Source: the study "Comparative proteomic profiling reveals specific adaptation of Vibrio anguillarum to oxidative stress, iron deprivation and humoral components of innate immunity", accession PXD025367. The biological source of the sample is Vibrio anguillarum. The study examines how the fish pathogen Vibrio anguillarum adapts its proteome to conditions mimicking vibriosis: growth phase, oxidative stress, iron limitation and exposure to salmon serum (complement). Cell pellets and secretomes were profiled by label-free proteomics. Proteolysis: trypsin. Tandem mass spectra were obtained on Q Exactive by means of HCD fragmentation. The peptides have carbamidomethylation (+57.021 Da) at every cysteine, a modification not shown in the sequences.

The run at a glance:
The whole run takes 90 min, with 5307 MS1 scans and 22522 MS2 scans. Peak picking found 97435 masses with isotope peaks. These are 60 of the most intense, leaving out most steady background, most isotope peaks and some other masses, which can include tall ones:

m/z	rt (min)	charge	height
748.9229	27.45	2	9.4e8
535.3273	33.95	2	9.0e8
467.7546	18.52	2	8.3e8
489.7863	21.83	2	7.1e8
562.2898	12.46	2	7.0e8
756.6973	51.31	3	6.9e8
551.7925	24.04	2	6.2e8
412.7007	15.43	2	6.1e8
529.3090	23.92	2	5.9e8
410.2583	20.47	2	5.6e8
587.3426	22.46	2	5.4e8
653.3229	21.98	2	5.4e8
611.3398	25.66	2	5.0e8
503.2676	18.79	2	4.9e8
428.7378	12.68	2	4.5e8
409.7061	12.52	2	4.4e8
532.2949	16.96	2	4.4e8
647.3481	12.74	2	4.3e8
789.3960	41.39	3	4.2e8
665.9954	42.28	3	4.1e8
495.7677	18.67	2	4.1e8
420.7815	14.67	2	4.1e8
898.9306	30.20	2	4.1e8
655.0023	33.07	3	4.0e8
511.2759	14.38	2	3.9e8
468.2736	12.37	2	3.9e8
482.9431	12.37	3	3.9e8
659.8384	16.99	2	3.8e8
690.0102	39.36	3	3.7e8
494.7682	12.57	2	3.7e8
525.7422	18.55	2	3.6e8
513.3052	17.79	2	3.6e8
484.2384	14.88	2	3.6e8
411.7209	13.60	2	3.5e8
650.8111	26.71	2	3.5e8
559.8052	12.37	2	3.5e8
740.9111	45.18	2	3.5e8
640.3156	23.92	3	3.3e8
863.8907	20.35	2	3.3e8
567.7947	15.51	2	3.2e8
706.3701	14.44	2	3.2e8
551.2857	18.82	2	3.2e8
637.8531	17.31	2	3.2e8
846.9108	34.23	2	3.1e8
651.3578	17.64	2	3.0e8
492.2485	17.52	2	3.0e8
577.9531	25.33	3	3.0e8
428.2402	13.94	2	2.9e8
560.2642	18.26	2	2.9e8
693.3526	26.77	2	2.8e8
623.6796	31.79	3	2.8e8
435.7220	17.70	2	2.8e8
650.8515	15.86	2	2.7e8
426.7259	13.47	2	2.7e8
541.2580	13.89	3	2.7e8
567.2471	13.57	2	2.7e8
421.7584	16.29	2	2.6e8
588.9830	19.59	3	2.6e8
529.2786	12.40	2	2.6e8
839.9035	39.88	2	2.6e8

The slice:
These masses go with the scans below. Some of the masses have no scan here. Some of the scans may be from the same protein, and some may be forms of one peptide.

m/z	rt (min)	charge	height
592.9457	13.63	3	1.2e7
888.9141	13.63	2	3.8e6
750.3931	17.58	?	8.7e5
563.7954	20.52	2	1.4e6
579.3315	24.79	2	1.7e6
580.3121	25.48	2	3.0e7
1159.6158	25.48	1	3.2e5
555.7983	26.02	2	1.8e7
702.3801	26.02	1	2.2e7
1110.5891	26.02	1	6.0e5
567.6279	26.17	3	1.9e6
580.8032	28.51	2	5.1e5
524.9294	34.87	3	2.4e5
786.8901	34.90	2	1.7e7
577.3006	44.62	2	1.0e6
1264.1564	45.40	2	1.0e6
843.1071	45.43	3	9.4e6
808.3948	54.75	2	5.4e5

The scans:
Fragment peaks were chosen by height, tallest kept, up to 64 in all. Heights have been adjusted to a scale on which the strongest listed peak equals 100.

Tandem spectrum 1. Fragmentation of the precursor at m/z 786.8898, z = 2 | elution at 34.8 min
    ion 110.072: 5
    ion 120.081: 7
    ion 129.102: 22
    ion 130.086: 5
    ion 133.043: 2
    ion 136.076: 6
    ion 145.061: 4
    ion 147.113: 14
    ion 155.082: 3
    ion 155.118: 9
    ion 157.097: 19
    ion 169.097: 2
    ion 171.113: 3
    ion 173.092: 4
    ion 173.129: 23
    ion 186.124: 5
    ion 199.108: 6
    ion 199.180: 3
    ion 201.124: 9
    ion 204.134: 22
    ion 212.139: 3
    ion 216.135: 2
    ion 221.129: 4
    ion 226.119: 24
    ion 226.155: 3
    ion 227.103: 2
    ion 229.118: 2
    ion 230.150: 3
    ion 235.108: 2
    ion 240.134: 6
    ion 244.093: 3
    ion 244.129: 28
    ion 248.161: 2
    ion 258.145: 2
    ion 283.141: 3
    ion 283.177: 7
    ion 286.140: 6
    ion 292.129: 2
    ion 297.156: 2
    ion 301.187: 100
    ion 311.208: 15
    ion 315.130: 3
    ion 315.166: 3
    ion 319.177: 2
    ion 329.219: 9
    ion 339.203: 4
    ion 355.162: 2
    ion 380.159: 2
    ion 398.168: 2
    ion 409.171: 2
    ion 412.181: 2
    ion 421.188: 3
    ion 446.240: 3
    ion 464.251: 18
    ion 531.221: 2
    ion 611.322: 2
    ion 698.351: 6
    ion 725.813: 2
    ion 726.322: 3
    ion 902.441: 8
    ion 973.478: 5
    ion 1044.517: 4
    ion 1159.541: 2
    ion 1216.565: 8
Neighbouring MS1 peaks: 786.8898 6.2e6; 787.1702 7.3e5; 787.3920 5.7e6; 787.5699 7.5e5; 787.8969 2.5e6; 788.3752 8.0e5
Assignment: VGSIGDAAGFSFYPGK (0.99)
Fragment ions:
120.081 → F immonium
129.102 → a2
130.086 → y1-NH3
136.076 → Y immonium
145.061 → internal GS
147.113 → y1
155.082 → internal PG
157.097 → b2
171.113 → internal IG
173.129 → internal SI-CO
186.124 → y2-H2O
201.124 → internal SI
204.134 → y2
216.135 → a3
226.119 → b3-H2O
235.108 → internal FS
240.134 → internal GSI-H2O
244.093 → internal GDA
244.129 → b3
258.145 → internal GSI
283.177 → y3-H2O
286.140 → internal IGD
292.129 → internal GFS
301.187 → y3
315.130 → internal GDAA
315.166 → internal GSIG
339.203 → b4-H2O
380.159 → internal SFY-H2O
398.168 → internal SFY
446.240 → y4-H2O
464.251 → y4
611.322 → y5
698.351 → y6
902.441 → y8
973.478 → y9
1044.517 → y10
1159.541 → y11
1216.565 → y12

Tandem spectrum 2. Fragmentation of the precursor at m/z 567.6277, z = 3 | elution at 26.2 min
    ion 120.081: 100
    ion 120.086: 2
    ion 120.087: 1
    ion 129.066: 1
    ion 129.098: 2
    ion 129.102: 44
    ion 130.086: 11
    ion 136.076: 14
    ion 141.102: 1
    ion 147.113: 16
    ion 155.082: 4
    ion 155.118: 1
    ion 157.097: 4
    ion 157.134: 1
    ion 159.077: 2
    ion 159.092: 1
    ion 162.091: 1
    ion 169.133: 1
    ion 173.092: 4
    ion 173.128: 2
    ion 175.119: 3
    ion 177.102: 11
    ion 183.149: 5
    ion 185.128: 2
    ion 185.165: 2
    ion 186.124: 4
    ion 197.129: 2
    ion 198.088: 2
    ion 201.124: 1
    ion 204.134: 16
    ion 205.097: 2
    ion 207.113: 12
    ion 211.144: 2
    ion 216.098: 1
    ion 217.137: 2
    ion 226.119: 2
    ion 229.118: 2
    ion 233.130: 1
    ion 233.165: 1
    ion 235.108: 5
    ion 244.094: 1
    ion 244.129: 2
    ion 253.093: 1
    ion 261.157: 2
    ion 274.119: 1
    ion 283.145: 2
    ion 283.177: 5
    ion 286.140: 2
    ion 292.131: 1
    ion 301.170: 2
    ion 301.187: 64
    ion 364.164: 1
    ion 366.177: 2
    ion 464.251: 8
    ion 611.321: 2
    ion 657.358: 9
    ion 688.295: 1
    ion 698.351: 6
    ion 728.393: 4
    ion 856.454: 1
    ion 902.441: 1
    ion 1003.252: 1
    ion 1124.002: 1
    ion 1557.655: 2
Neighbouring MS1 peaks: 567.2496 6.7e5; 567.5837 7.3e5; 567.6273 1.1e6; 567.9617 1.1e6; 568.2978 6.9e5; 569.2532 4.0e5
Against scan 1, this peptide measures about 128.10 Da heavier. Recurring here: scan 1's y1, y2, y3, y4, y5, y6 and y8.
Assignment: KVGSIGDAAGFSFYPGK (0.99)
Fragment ions:
120.081 → F immonium
129.066 → internal AG
129.102 → y1-H2O
130.086 → y1-NH3
136.076 → Y immonium
147.113 → y1
155.082 → internal PG
157.097 → internal VG
173.128 → internal SI-CO
177.102 → internal GF-CO
186.124 → y2-H2O
201.124 → internal SI
204.134 → y2
205.097 → internal GF
207.113 → internal FS-CO
211.144 → b2-NH3
226.119 → internal VGS-H2O
235.108 → internal FS
244.094 → internal GDA
244.129 → internal VGS
274.119 → internal GFS-H2O
283.177 → y3-H2O
286.140 → internal IGD
292.131 → internal GFS
301.187 → y3
464.251 → y4
611.321 → y5
657.358 → b7
698.351 → y6
728.393 → b8
856.454 → b10
902.441 → y8

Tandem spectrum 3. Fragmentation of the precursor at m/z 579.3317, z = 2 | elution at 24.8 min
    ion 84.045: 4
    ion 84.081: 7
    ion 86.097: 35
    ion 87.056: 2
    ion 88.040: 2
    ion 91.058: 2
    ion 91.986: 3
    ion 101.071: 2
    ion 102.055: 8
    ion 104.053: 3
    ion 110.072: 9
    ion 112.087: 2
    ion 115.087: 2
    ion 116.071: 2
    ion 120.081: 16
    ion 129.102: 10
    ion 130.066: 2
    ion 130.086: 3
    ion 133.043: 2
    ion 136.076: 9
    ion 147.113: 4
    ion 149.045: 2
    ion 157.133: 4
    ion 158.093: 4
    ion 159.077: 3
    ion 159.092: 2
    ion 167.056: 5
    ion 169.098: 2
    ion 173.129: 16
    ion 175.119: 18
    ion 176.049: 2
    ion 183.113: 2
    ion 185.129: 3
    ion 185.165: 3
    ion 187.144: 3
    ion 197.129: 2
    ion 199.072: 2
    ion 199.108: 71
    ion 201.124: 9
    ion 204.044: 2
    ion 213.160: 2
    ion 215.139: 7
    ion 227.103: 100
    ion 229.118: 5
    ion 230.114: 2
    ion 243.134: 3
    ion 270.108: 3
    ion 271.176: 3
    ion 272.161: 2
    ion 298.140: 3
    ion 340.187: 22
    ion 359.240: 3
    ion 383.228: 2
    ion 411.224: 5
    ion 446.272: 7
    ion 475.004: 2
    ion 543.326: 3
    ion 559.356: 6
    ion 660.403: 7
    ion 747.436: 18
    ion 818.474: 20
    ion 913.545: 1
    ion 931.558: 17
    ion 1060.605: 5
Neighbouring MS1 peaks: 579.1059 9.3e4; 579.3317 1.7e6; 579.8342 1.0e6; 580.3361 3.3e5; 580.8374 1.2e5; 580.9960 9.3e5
Assignment: PELASTISALR (0.99)
Fragment ions:
84.045 → E-H2O immonium
86.097 → L/I immonium
102.055 → E immonium
112.087 → R-NH3 immonium
157.133 → internal LA-CO
158.093 → y1-NH3
159.077 → internal AS
173.129 → internal IS-CO
175.119 → y1
183.113 → internal IS-H2O
185.129 → internal LA
187.144 → internal TI-CO
197.129 → internal TI-H2O
199.108 → a2
201.124 → internal IS
215.139 → internal TI
227.103 → b2
243.134 → internal EL
271.176 → y2-NH3
272.161 → internal LAS
340.187 → b3
359.240 → y3
383.228 → a4
411.224 → b4
446.272 → y4
559.356 → y5
660.403 → y6
747.436 → y7
818.474 → y8
913.545 → y9-H2O
931.558 → y9
1060.605 → y10

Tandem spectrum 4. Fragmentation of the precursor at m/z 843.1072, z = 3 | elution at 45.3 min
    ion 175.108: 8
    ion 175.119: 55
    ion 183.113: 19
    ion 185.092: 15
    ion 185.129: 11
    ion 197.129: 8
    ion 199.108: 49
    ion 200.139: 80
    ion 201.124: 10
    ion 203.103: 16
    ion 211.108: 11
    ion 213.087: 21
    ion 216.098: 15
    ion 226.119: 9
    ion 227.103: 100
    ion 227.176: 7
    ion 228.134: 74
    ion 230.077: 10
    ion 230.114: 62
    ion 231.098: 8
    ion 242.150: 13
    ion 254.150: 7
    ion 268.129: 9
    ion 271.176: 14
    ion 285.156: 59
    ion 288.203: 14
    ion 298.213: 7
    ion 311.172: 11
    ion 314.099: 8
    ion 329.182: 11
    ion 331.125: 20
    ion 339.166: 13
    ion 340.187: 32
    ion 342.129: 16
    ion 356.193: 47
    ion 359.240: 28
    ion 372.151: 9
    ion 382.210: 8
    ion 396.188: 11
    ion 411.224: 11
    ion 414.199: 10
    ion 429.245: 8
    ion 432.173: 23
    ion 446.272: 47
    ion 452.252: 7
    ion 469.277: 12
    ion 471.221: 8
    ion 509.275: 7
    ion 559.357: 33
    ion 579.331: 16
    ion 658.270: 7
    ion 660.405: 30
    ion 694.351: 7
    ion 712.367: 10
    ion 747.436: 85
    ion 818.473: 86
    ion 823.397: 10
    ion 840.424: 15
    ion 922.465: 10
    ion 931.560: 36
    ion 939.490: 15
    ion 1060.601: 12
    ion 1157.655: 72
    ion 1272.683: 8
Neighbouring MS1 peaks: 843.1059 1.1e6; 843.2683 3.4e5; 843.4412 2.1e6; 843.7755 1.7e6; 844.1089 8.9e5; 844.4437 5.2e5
Relative to scan 3, the neutral mass is about 1369.65 Da heavier. Recurring here: scan 3's y3, y4, y5, y6, y7, y8, y9 and y10.
Assignment: NLGALGDAGAVTTNDPELASTISALR (0.99)
Fragment ions:
175.108 → internal TT-CO
175.119 → y1
183.113 → internal VT-H2O
185.092 → internal DP-CO
185.129 → internal AL
199.108 → internal PE-CO
200.139 → a2
201.124 → internal VT
203.103 → internal TT
211.108 → b2-NH3
213.087 → internal DP
216.098 → internal TN
227.103 → internal PE
228.134 → b2
230.077 → internal ND
242.150 → internal LGA
268.129 → b3-NH3
271.176 → y2-NH3
285.156 → b3
288.203 → y2
329.182 → internal GAVT
331.125 → internal TND
339.166 → b4-NH3
340.187 → internal PEL
342.129 → internal DPE
356.193 → b4
359.240 → y3
411.224 → internal PELA
429.245 → y4-NH3
432.173 → internal TTND
446.272 → y4
452.252 → b5-NH3
469.277 → b5
509.275 → b6-NH3
559.357 → y5
579.331 → y11 2+
660.405 → y6
694.351 → b8-H2O
712.367 → b8
747.436 → y7
818.473 → y8
823.397 → b10-NH3
840.424 → b10
922.465 → b11-NH3
931.560 → y9
939.490 → b11
1060.601 → y10
1157.655 → y11
1272.683 → y12

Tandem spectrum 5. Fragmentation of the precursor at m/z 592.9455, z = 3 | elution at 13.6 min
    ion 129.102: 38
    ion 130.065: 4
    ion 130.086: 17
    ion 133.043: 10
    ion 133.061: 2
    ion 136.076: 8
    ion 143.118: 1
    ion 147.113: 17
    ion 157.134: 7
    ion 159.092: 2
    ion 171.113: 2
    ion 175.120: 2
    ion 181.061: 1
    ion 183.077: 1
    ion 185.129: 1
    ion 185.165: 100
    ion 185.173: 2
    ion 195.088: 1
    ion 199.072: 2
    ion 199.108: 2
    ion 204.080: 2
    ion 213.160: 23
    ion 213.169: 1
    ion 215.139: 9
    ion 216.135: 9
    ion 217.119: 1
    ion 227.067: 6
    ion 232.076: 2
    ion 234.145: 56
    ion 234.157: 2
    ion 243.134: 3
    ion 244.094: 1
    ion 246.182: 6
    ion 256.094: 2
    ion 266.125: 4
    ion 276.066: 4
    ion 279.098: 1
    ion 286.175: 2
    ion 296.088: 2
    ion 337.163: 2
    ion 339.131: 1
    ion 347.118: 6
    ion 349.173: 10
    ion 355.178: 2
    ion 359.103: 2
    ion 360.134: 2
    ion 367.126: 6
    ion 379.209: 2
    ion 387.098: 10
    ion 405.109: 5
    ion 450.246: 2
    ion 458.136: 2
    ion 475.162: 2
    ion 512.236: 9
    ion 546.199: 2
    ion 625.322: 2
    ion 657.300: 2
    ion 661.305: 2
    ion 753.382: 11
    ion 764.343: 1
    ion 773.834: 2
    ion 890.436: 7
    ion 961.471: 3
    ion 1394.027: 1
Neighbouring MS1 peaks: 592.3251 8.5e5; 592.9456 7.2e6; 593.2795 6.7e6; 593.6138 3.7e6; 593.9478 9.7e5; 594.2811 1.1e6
Assignment: VIEDCAQAHGALYDSK (0.99)
Fragment ions:
129.102 → y1-H2O
130.086 → y1-NH3
133.043 → C(cam) immonium
136.076 → Y immonium
147.113 → y1
157.134 → internal AL-CO
185.129 → internal AL
185.165 → a2
195.088 → internal HG
204.080 → internal CA-CO
213.160 → b2
215.139 → internal IE-CO
216.135 → y2-H2O
217.119 → y2-NH3
232.076 → internal CA
234.145 → y2
243.134 → internal IE
266.125 → internal AHG
276.066 → internal DC
279.098 → internal YD
337.163 → internal QAH
349.173 → y3
360.134 → internal CAQ
379.209 → internal HGAL
387.098 → internal EDC-H2O
405.109 → internal EDC
475.162 → internal DCAQ
512.236 → y4
625.322 → y5
753.382 → y7
773.834 → y14-H2O 2+
890.436 → y8
961.471 → y9

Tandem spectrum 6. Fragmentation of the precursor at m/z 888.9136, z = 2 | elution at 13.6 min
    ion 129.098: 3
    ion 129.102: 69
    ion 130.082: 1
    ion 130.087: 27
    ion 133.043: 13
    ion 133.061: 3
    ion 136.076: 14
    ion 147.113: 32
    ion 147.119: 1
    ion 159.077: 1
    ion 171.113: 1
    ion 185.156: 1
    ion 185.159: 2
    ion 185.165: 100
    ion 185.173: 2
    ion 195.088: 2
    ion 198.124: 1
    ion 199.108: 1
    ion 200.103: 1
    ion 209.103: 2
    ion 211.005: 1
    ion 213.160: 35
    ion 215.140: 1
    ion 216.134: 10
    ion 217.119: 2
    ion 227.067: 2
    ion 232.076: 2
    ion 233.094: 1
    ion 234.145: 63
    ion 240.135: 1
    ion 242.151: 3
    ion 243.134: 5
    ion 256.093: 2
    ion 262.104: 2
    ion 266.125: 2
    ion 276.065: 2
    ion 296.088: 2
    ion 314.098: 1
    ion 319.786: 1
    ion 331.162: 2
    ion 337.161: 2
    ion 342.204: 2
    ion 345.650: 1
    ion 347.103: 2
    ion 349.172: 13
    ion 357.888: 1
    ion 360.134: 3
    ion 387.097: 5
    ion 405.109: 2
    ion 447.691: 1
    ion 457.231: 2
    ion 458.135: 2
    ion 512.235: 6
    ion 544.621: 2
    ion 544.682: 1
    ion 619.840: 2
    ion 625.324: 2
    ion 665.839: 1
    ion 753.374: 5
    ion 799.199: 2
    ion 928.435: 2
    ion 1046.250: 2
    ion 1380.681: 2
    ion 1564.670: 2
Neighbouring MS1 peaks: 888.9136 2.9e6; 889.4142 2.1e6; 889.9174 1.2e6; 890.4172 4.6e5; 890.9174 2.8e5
Same neutral mass as scan 5, at another charge and at about the same time. Shared peaks include that scan's b2, y1, y2, y3, y4, y5 and y7.
Assignment: VIEDCAQAHGALYDSK (0.99)
Fragment ions:
129.102 → y1-H2O
130.087 → y1-NH3
133.043 → C(cam) immonium
136.076 → Y immonium
147.113 → y1
185.165 → a2
195.088 → internal HG
200.103 → internal AQ
209.103 → internal AH
213.160 → b2
215.140 → internal IE-CO
216.134 → y2-H2O
217.119 → y2-NH3
232.076 → internal CA
234.145 → y2
242.151 → internal GAL
243.134 → internal IE
266.125 → internal AHG
276.065 → internal DC
331.162 → y3-H2O
337.161 → internal QAH
342.204 → b3
347.103 → internal DCA
349.172 → y3
360.134 → internal CAQ
387.097 → internal EDC-H2O
405.109 → internal EDC
457.231 → b4
512.235 → y4
625.324 → y5
753.374 → y7
1564.670 → y14

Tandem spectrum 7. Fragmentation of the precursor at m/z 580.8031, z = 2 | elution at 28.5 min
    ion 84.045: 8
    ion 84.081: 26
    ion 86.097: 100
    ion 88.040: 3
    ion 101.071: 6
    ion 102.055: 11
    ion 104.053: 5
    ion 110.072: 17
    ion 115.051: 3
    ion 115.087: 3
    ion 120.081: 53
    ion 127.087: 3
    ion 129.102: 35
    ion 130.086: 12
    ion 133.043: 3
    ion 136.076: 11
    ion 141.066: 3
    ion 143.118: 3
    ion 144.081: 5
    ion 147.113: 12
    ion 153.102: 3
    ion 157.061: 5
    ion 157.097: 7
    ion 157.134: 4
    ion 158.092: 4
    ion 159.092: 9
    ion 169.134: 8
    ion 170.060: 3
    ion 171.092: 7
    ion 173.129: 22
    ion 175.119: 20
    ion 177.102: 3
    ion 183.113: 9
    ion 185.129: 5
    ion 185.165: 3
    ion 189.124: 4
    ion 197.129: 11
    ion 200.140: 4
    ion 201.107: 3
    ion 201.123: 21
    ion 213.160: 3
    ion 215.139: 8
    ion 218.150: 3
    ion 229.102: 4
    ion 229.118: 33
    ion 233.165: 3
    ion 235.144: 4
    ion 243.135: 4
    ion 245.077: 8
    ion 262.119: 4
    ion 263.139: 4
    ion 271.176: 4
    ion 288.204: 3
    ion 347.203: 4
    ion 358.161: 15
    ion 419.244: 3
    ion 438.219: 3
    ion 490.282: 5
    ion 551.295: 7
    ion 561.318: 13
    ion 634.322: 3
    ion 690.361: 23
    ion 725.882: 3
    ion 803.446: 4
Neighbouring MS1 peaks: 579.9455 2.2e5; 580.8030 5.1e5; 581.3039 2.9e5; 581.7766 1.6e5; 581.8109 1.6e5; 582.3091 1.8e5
Assignment: LDEIQ(deam)AAMLR (0.99)
Fragment ions:
84.045 → E-H2O immonium
86.097 → L/I immonium
88.040 → D immonium
102.055 → E immonium
104.053 → M immonium
158.092 → y1-NH3
175.119 → y1
201.123 → a2
229.118 → b2
271.176 → y2-NH3
288.204 → y2
358.161 → b3
419.244 → y3
490.282 → y4
561.318 → y5
690.361 → y6
803.446 → y7

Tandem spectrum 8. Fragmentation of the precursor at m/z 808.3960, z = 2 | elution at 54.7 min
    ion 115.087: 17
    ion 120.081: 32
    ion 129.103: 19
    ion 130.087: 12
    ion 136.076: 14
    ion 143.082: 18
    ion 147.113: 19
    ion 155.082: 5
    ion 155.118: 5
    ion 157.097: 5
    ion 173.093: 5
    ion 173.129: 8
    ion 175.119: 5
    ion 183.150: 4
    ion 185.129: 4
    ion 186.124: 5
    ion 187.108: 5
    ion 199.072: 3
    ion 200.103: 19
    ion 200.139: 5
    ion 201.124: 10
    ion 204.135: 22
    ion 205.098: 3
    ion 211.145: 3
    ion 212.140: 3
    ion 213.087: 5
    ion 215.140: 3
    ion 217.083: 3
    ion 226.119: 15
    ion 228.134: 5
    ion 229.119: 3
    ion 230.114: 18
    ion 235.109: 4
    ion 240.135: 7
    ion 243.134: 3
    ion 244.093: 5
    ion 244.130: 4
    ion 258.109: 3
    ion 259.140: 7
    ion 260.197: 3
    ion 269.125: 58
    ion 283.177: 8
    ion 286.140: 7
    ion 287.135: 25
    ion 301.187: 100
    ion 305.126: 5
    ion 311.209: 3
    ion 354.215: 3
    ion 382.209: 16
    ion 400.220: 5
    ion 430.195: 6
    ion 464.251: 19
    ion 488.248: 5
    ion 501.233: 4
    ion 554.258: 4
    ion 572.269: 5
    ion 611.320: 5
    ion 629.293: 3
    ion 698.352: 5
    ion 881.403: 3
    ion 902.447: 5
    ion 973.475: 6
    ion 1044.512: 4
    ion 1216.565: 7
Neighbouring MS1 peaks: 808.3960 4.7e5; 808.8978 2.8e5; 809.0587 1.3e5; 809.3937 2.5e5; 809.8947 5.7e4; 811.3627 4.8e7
Relative to scan 1, this peptide measures about 43.01 Da heavier. Recurring here: scan 1's y3, y4, y5, y6, y8, y9, y10 and y12. Moved by the same mass: that scan's b2 to 200.103, b3 to 287.135.
Assignment: (carb)-VGSIGDAAGFSFYPGK (0.85)
Fragment ions:
115.087 → a1
120.081 → F immonium
129.103 → y1-H2O
130.087 → y1-NH3
136.076 → Y immonium
143.082 → b1
147.113 → y1
155.082 → internal PG
173.129 → internal SI-CO
186.124 → y2-H2O
187.108 → y2-NH3
200.103 → b2
201.124 → internal SI
204.135 → y2
205.098 → internal GF
235.109 → internal FS
244.093 → internal GDA
258.109 → internal DAA
259.140 → a3
269.125 → b3-H2O
283.177 → y3-H2O
286.140 → internal IGD
287.135 → b3
301.187 → y3
382.209 → b4-H2O
400.220 → b4
464.251 → y4
554.258 → b6-H2O
572.269 → b6
611.320 → y5
698.352 → y6
902.447 → y8
973.475 → y9
1044.512 → y10
1216.565 → y12

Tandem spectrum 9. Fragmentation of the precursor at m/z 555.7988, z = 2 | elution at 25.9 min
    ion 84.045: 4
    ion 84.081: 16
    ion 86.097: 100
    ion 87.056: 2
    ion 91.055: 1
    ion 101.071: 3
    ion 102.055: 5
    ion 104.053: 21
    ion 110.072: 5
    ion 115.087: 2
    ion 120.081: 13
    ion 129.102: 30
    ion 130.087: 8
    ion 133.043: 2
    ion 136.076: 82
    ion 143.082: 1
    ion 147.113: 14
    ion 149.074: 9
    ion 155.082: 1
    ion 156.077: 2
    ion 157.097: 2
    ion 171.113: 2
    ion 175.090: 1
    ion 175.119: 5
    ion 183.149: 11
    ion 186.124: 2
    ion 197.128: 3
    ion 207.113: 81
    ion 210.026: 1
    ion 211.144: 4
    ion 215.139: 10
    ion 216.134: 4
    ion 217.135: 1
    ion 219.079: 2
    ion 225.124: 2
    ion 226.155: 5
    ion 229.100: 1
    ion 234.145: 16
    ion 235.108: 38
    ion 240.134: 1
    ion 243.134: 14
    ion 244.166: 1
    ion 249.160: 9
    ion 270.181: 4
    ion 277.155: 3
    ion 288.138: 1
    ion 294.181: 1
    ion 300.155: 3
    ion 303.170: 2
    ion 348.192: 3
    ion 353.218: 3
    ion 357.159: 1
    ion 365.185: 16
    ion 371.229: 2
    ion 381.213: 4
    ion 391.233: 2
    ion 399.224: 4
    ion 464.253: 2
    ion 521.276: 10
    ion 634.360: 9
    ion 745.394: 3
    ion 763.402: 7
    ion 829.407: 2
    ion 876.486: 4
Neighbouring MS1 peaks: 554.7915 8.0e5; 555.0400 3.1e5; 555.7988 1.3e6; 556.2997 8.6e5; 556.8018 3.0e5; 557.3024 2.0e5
Assignment: AYIELGVMSK (0.99)
Fragment ions:
84.045 → E-H2O immonium
84.081 → K-NH3 immonium
86.097 → L/I immonium
102.055 → E immonium
104.053 → M immonium
129.102 → y1-H2O
130.087 → y1-NH3
136.076 → Y immonium
147.113 → y1
157.097 → internal GV
171.113 → internal LG
207.113 → a2
215.139 → internal IE-CO
216.134 → y2-H2O
217.135 → y2-H2O isotope
219.079 → internal MS
225.124 → internal IE-H2O
234.145 → y2
235.108 → b2
243.134 → internal IE
249.160 → internal YI-CO
270.181 → internal LGV
277.155 → internal YI
288.138 → internal GVM
300.155 → internal ELG
348.192 → b3
365.185 → y3
399.224 → internal ELGV
464.253 → y4
521.276 → y5
634.360 → y6
745.394 → y7-H2O
763.402 → y7
876.486 → y8

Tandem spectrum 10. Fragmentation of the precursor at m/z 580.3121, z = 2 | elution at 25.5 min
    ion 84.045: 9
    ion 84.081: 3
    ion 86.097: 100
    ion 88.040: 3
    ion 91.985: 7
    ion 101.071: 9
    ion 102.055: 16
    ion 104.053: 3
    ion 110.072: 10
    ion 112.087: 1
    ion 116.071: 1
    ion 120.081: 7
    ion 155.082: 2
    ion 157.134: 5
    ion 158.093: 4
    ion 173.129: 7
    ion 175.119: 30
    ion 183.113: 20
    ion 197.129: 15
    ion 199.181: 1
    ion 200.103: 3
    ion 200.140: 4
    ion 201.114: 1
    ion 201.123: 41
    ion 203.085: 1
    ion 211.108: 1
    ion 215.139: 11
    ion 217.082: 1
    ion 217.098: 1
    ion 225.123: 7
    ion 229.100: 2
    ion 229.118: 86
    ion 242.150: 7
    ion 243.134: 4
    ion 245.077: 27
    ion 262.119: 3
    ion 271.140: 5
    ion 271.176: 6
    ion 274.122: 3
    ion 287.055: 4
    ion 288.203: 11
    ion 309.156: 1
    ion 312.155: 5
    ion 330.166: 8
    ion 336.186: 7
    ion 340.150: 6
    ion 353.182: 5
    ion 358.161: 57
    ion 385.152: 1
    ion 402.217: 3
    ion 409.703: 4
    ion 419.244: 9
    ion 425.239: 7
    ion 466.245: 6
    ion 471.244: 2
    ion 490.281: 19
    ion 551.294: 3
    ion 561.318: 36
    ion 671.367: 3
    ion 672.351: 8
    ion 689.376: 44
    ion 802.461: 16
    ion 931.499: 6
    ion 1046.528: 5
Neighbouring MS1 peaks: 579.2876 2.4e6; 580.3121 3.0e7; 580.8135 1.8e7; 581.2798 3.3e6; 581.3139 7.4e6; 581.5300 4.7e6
Against scan 7, this peptide measures about 0.98 Da lighter. Shared peaks include scan 7's b2, b3, y1, y2, y3, y4 and y5. Shifted by that mass: that scan's y6 to 689.376, y7 to 802.461.
Assignment: LDEIQAAMLR (0.99)
Fragment ions:
84.045 → E-H2O immonium
86.097 → L/I immonium
88.040 → D immonium
101.071 → Q immonium
102.055 → E immonium
104.053 → M immonium
112.087 → R-NH3 immonium
158.093 → y1-NH3
175.119 → y1
200.103 → internal QA
201.123 → a2
203.085 → internal AM
211.108 → b2-H2O
215.139 → internal EI-CO
217.082 → internal DE-CO
225.123 → internal EI-H2O
229.118 → b2
242.150 → internal IQ
243.134 → internal EI
245.077 → internal DE
271.140 → internal QAA
271.176 → y2-NH3
274.122 → internal AAM
288.203 → y2
330.166 → a3
340.150 → b3-H2O
358.161 → b3
402.217 → y3-NH3
419.244 → y3
471.244 → b4
490.281 → y4
561.318 → y5
672.351 → y6-NH3
689.376 → y6
802.461 → y7
931.499 → y8
1046.528 → y9

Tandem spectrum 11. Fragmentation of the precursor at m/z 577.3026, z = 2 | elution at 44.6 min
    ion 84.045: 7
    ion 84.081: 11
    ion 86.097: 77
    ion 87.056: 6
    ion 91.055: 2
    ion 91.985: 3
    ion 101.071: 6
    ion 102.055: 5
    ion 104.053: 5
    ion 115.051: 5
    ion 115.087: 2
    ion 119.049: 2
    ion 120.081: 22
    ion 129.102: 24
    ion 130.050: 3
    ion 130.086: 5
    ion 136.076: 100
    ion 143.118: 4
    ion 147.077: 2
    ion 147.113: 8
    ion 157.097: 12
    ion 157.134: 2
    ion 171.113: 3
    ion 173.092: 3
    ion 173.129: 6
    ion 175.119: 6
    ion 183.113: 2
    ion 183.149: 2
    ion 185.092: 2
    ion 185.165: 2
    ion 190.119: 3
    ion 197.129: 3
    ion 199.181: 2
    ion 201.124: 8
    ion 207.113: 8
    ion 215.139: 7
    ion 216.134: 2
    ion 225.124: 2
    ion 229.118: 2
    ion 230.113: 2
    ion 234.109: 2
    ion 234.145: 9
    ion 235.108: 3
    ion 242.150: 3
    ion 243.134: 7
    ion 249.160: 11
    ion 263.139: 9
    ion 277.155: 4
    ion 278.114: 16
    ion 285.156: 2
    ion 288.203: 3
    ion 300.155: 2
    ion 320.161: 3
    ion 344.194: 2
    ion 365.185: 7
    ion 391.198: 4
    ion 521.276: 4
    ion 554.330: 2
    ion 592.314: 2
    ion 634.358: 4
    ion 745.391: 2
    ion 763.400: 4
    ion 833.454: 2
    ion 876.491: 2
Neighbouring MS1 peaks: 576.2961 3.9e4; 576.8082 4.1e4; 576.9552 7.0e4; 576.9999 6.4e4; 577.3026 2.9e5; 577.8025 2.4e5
Compared with scan 9, this peptide measures about 43.01 Da heavier. Shared peaks include that scan's y1, y2, y3, y5, y6, y7 and y8. Moved by the same mass: that scan's b2 to 278.114, b3 to 391.198.
Assignment: (carb)-AYIELGVMSK (0.85)
Fragment ions:
84.045 → E-H2O immonium
84.081 → K-NH3 immonium
86.097 → L/I immonium
87.056 → a1
102.055 → E immonium
104.053 → M immonium
115.051 → b1
129.102 → y1-H2O
130.086 → y1-NH3
136.076 → Y immonium
143.118 → internal LG-CO
147.113 → y1
157.097 → internal GV
171.113 → internal LG
215.139 → internal IE-CO
216.134 → y2-H2O
225.124 → internal IE-H2O
234.145 → y2
243.134 → internal IE
249.160 → internal YI-CO
277.155 → internal YI
278.114 → b2
300.155 → internal ELG
365.185 → y3
391.198 → b3
521.276 → y5
634.358 → y6
745.391 → y7-H2O
763.400 → y7
876.491 → y8

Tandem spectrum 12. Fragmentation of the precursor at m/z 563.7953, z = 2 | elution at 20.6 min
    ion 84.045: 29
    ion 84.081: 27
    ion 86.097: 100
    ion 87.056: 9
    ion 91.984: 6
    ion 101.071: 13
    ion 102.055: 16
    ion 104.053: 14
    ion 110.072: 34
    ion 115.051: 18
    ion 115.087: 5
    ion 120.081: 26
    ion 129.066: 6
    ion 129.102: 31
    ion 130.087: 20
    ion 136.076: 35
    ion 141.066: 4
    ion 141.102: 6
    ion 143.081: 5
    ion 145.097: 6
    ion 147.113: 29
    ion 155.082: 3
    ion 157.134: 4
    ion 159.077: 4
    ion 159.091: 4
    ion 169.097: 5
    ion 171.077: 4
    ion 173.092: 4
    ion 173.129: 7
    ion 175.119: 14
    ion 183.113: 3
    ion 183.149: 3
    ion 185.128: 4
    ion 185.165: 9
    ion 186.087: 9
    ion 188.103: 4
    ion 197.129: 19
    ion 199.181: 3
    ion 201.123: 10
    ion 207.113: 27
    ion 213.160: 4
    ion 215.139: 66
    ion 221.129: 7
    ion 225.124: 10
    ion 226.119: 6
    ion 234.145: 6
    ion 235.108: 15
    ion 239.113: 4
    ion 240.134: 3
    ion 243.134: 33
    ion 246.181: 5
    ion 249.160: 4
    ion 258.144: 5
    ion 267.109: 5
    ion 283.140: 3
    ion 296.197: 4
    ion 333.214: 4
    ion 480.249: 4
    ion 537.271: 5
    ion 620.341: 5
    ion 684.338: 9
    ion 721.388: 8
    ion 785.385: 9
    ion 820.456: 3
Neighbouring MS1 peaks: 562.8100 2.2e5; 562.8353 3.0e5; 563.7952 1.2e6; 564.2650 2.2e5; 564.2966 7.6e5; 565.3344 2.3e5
Compared with scan 9, the neutral mass is about 15.99 Da heavier. Recurring here: scan 9's b2, y1 and y2. Moved by the same mass: scan 9's y4 to 480.249, y5 to 537.271.
Assignment: AYIELGVM(ox)SK (0.98)
Fragment ions:
84.045 → E-H2O immonium
84.081 → K-NH3 immonium
86.097 → L/I immonium
102.055 → E immonium
104.053 → M immonium
129.102 → y1-H2O
130.087 → y1-NH3
136.076 → Y immonium
147.113 → y1
207.113 → a2
234.145 → y2
235.108 → b2
480.249 → y4
537.271 → y5

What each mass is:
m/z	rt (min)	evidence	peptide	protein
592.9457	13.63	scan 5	VIEDCAQAHGALYDSK	orf41x4
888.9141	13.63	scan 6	VIEDCAQAHGALYDSK	orf41x4
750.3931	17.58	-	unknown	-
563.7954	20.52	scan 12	AYIELGVM(ox)SK	orf41x4
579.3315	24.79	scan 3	PELASTISALR	orf41x4
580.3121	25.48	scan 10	LDEIQAAMLR	orf41x4
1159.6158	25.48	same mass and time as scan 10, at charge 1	LDEIQAAMLR	orf41x4
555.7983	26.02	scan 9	AYIELGVMSK	orf41x4
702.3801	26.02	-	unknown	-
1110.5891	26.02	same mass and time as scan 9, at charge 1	AYIELGVMSK	orf41x4
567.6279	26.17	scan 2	KVGSIGDAAGFSFYPGK	orf41x4
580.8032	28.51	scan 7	LDEIQ(deam)AAMLR	orf41x4
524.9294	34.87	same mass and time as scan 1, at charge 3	VGSIGDAAGFSFYPGK	orf41x4
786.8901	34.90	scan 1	VGSIGDAAGFSFYPGK	orf41x4
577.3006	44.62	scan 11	(carb)-AYIELGVMSK	orf41x4
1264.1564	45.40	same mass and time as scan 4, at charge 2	NLGALGDAGAVTTNDPELASTISALR	orf41x4
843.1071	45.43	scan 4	NLGALGDAGAVTTNDPELASTISALR	orf41x4
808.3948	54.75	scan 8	(carb)-VGSIGDAAGFSFYPGK	orf41x4

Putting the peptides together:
- Scans 1, 2, 3, 4, 5, 6, 7, 8, 9, 10, 11 and 12: 7 peptides of DegT/DnrJ/EryC1/StrS family aminotransferase (orf41x4, O31015). These scans cover residues 69-78, 157-172, 177-219 and 238-247 of its 371 residues.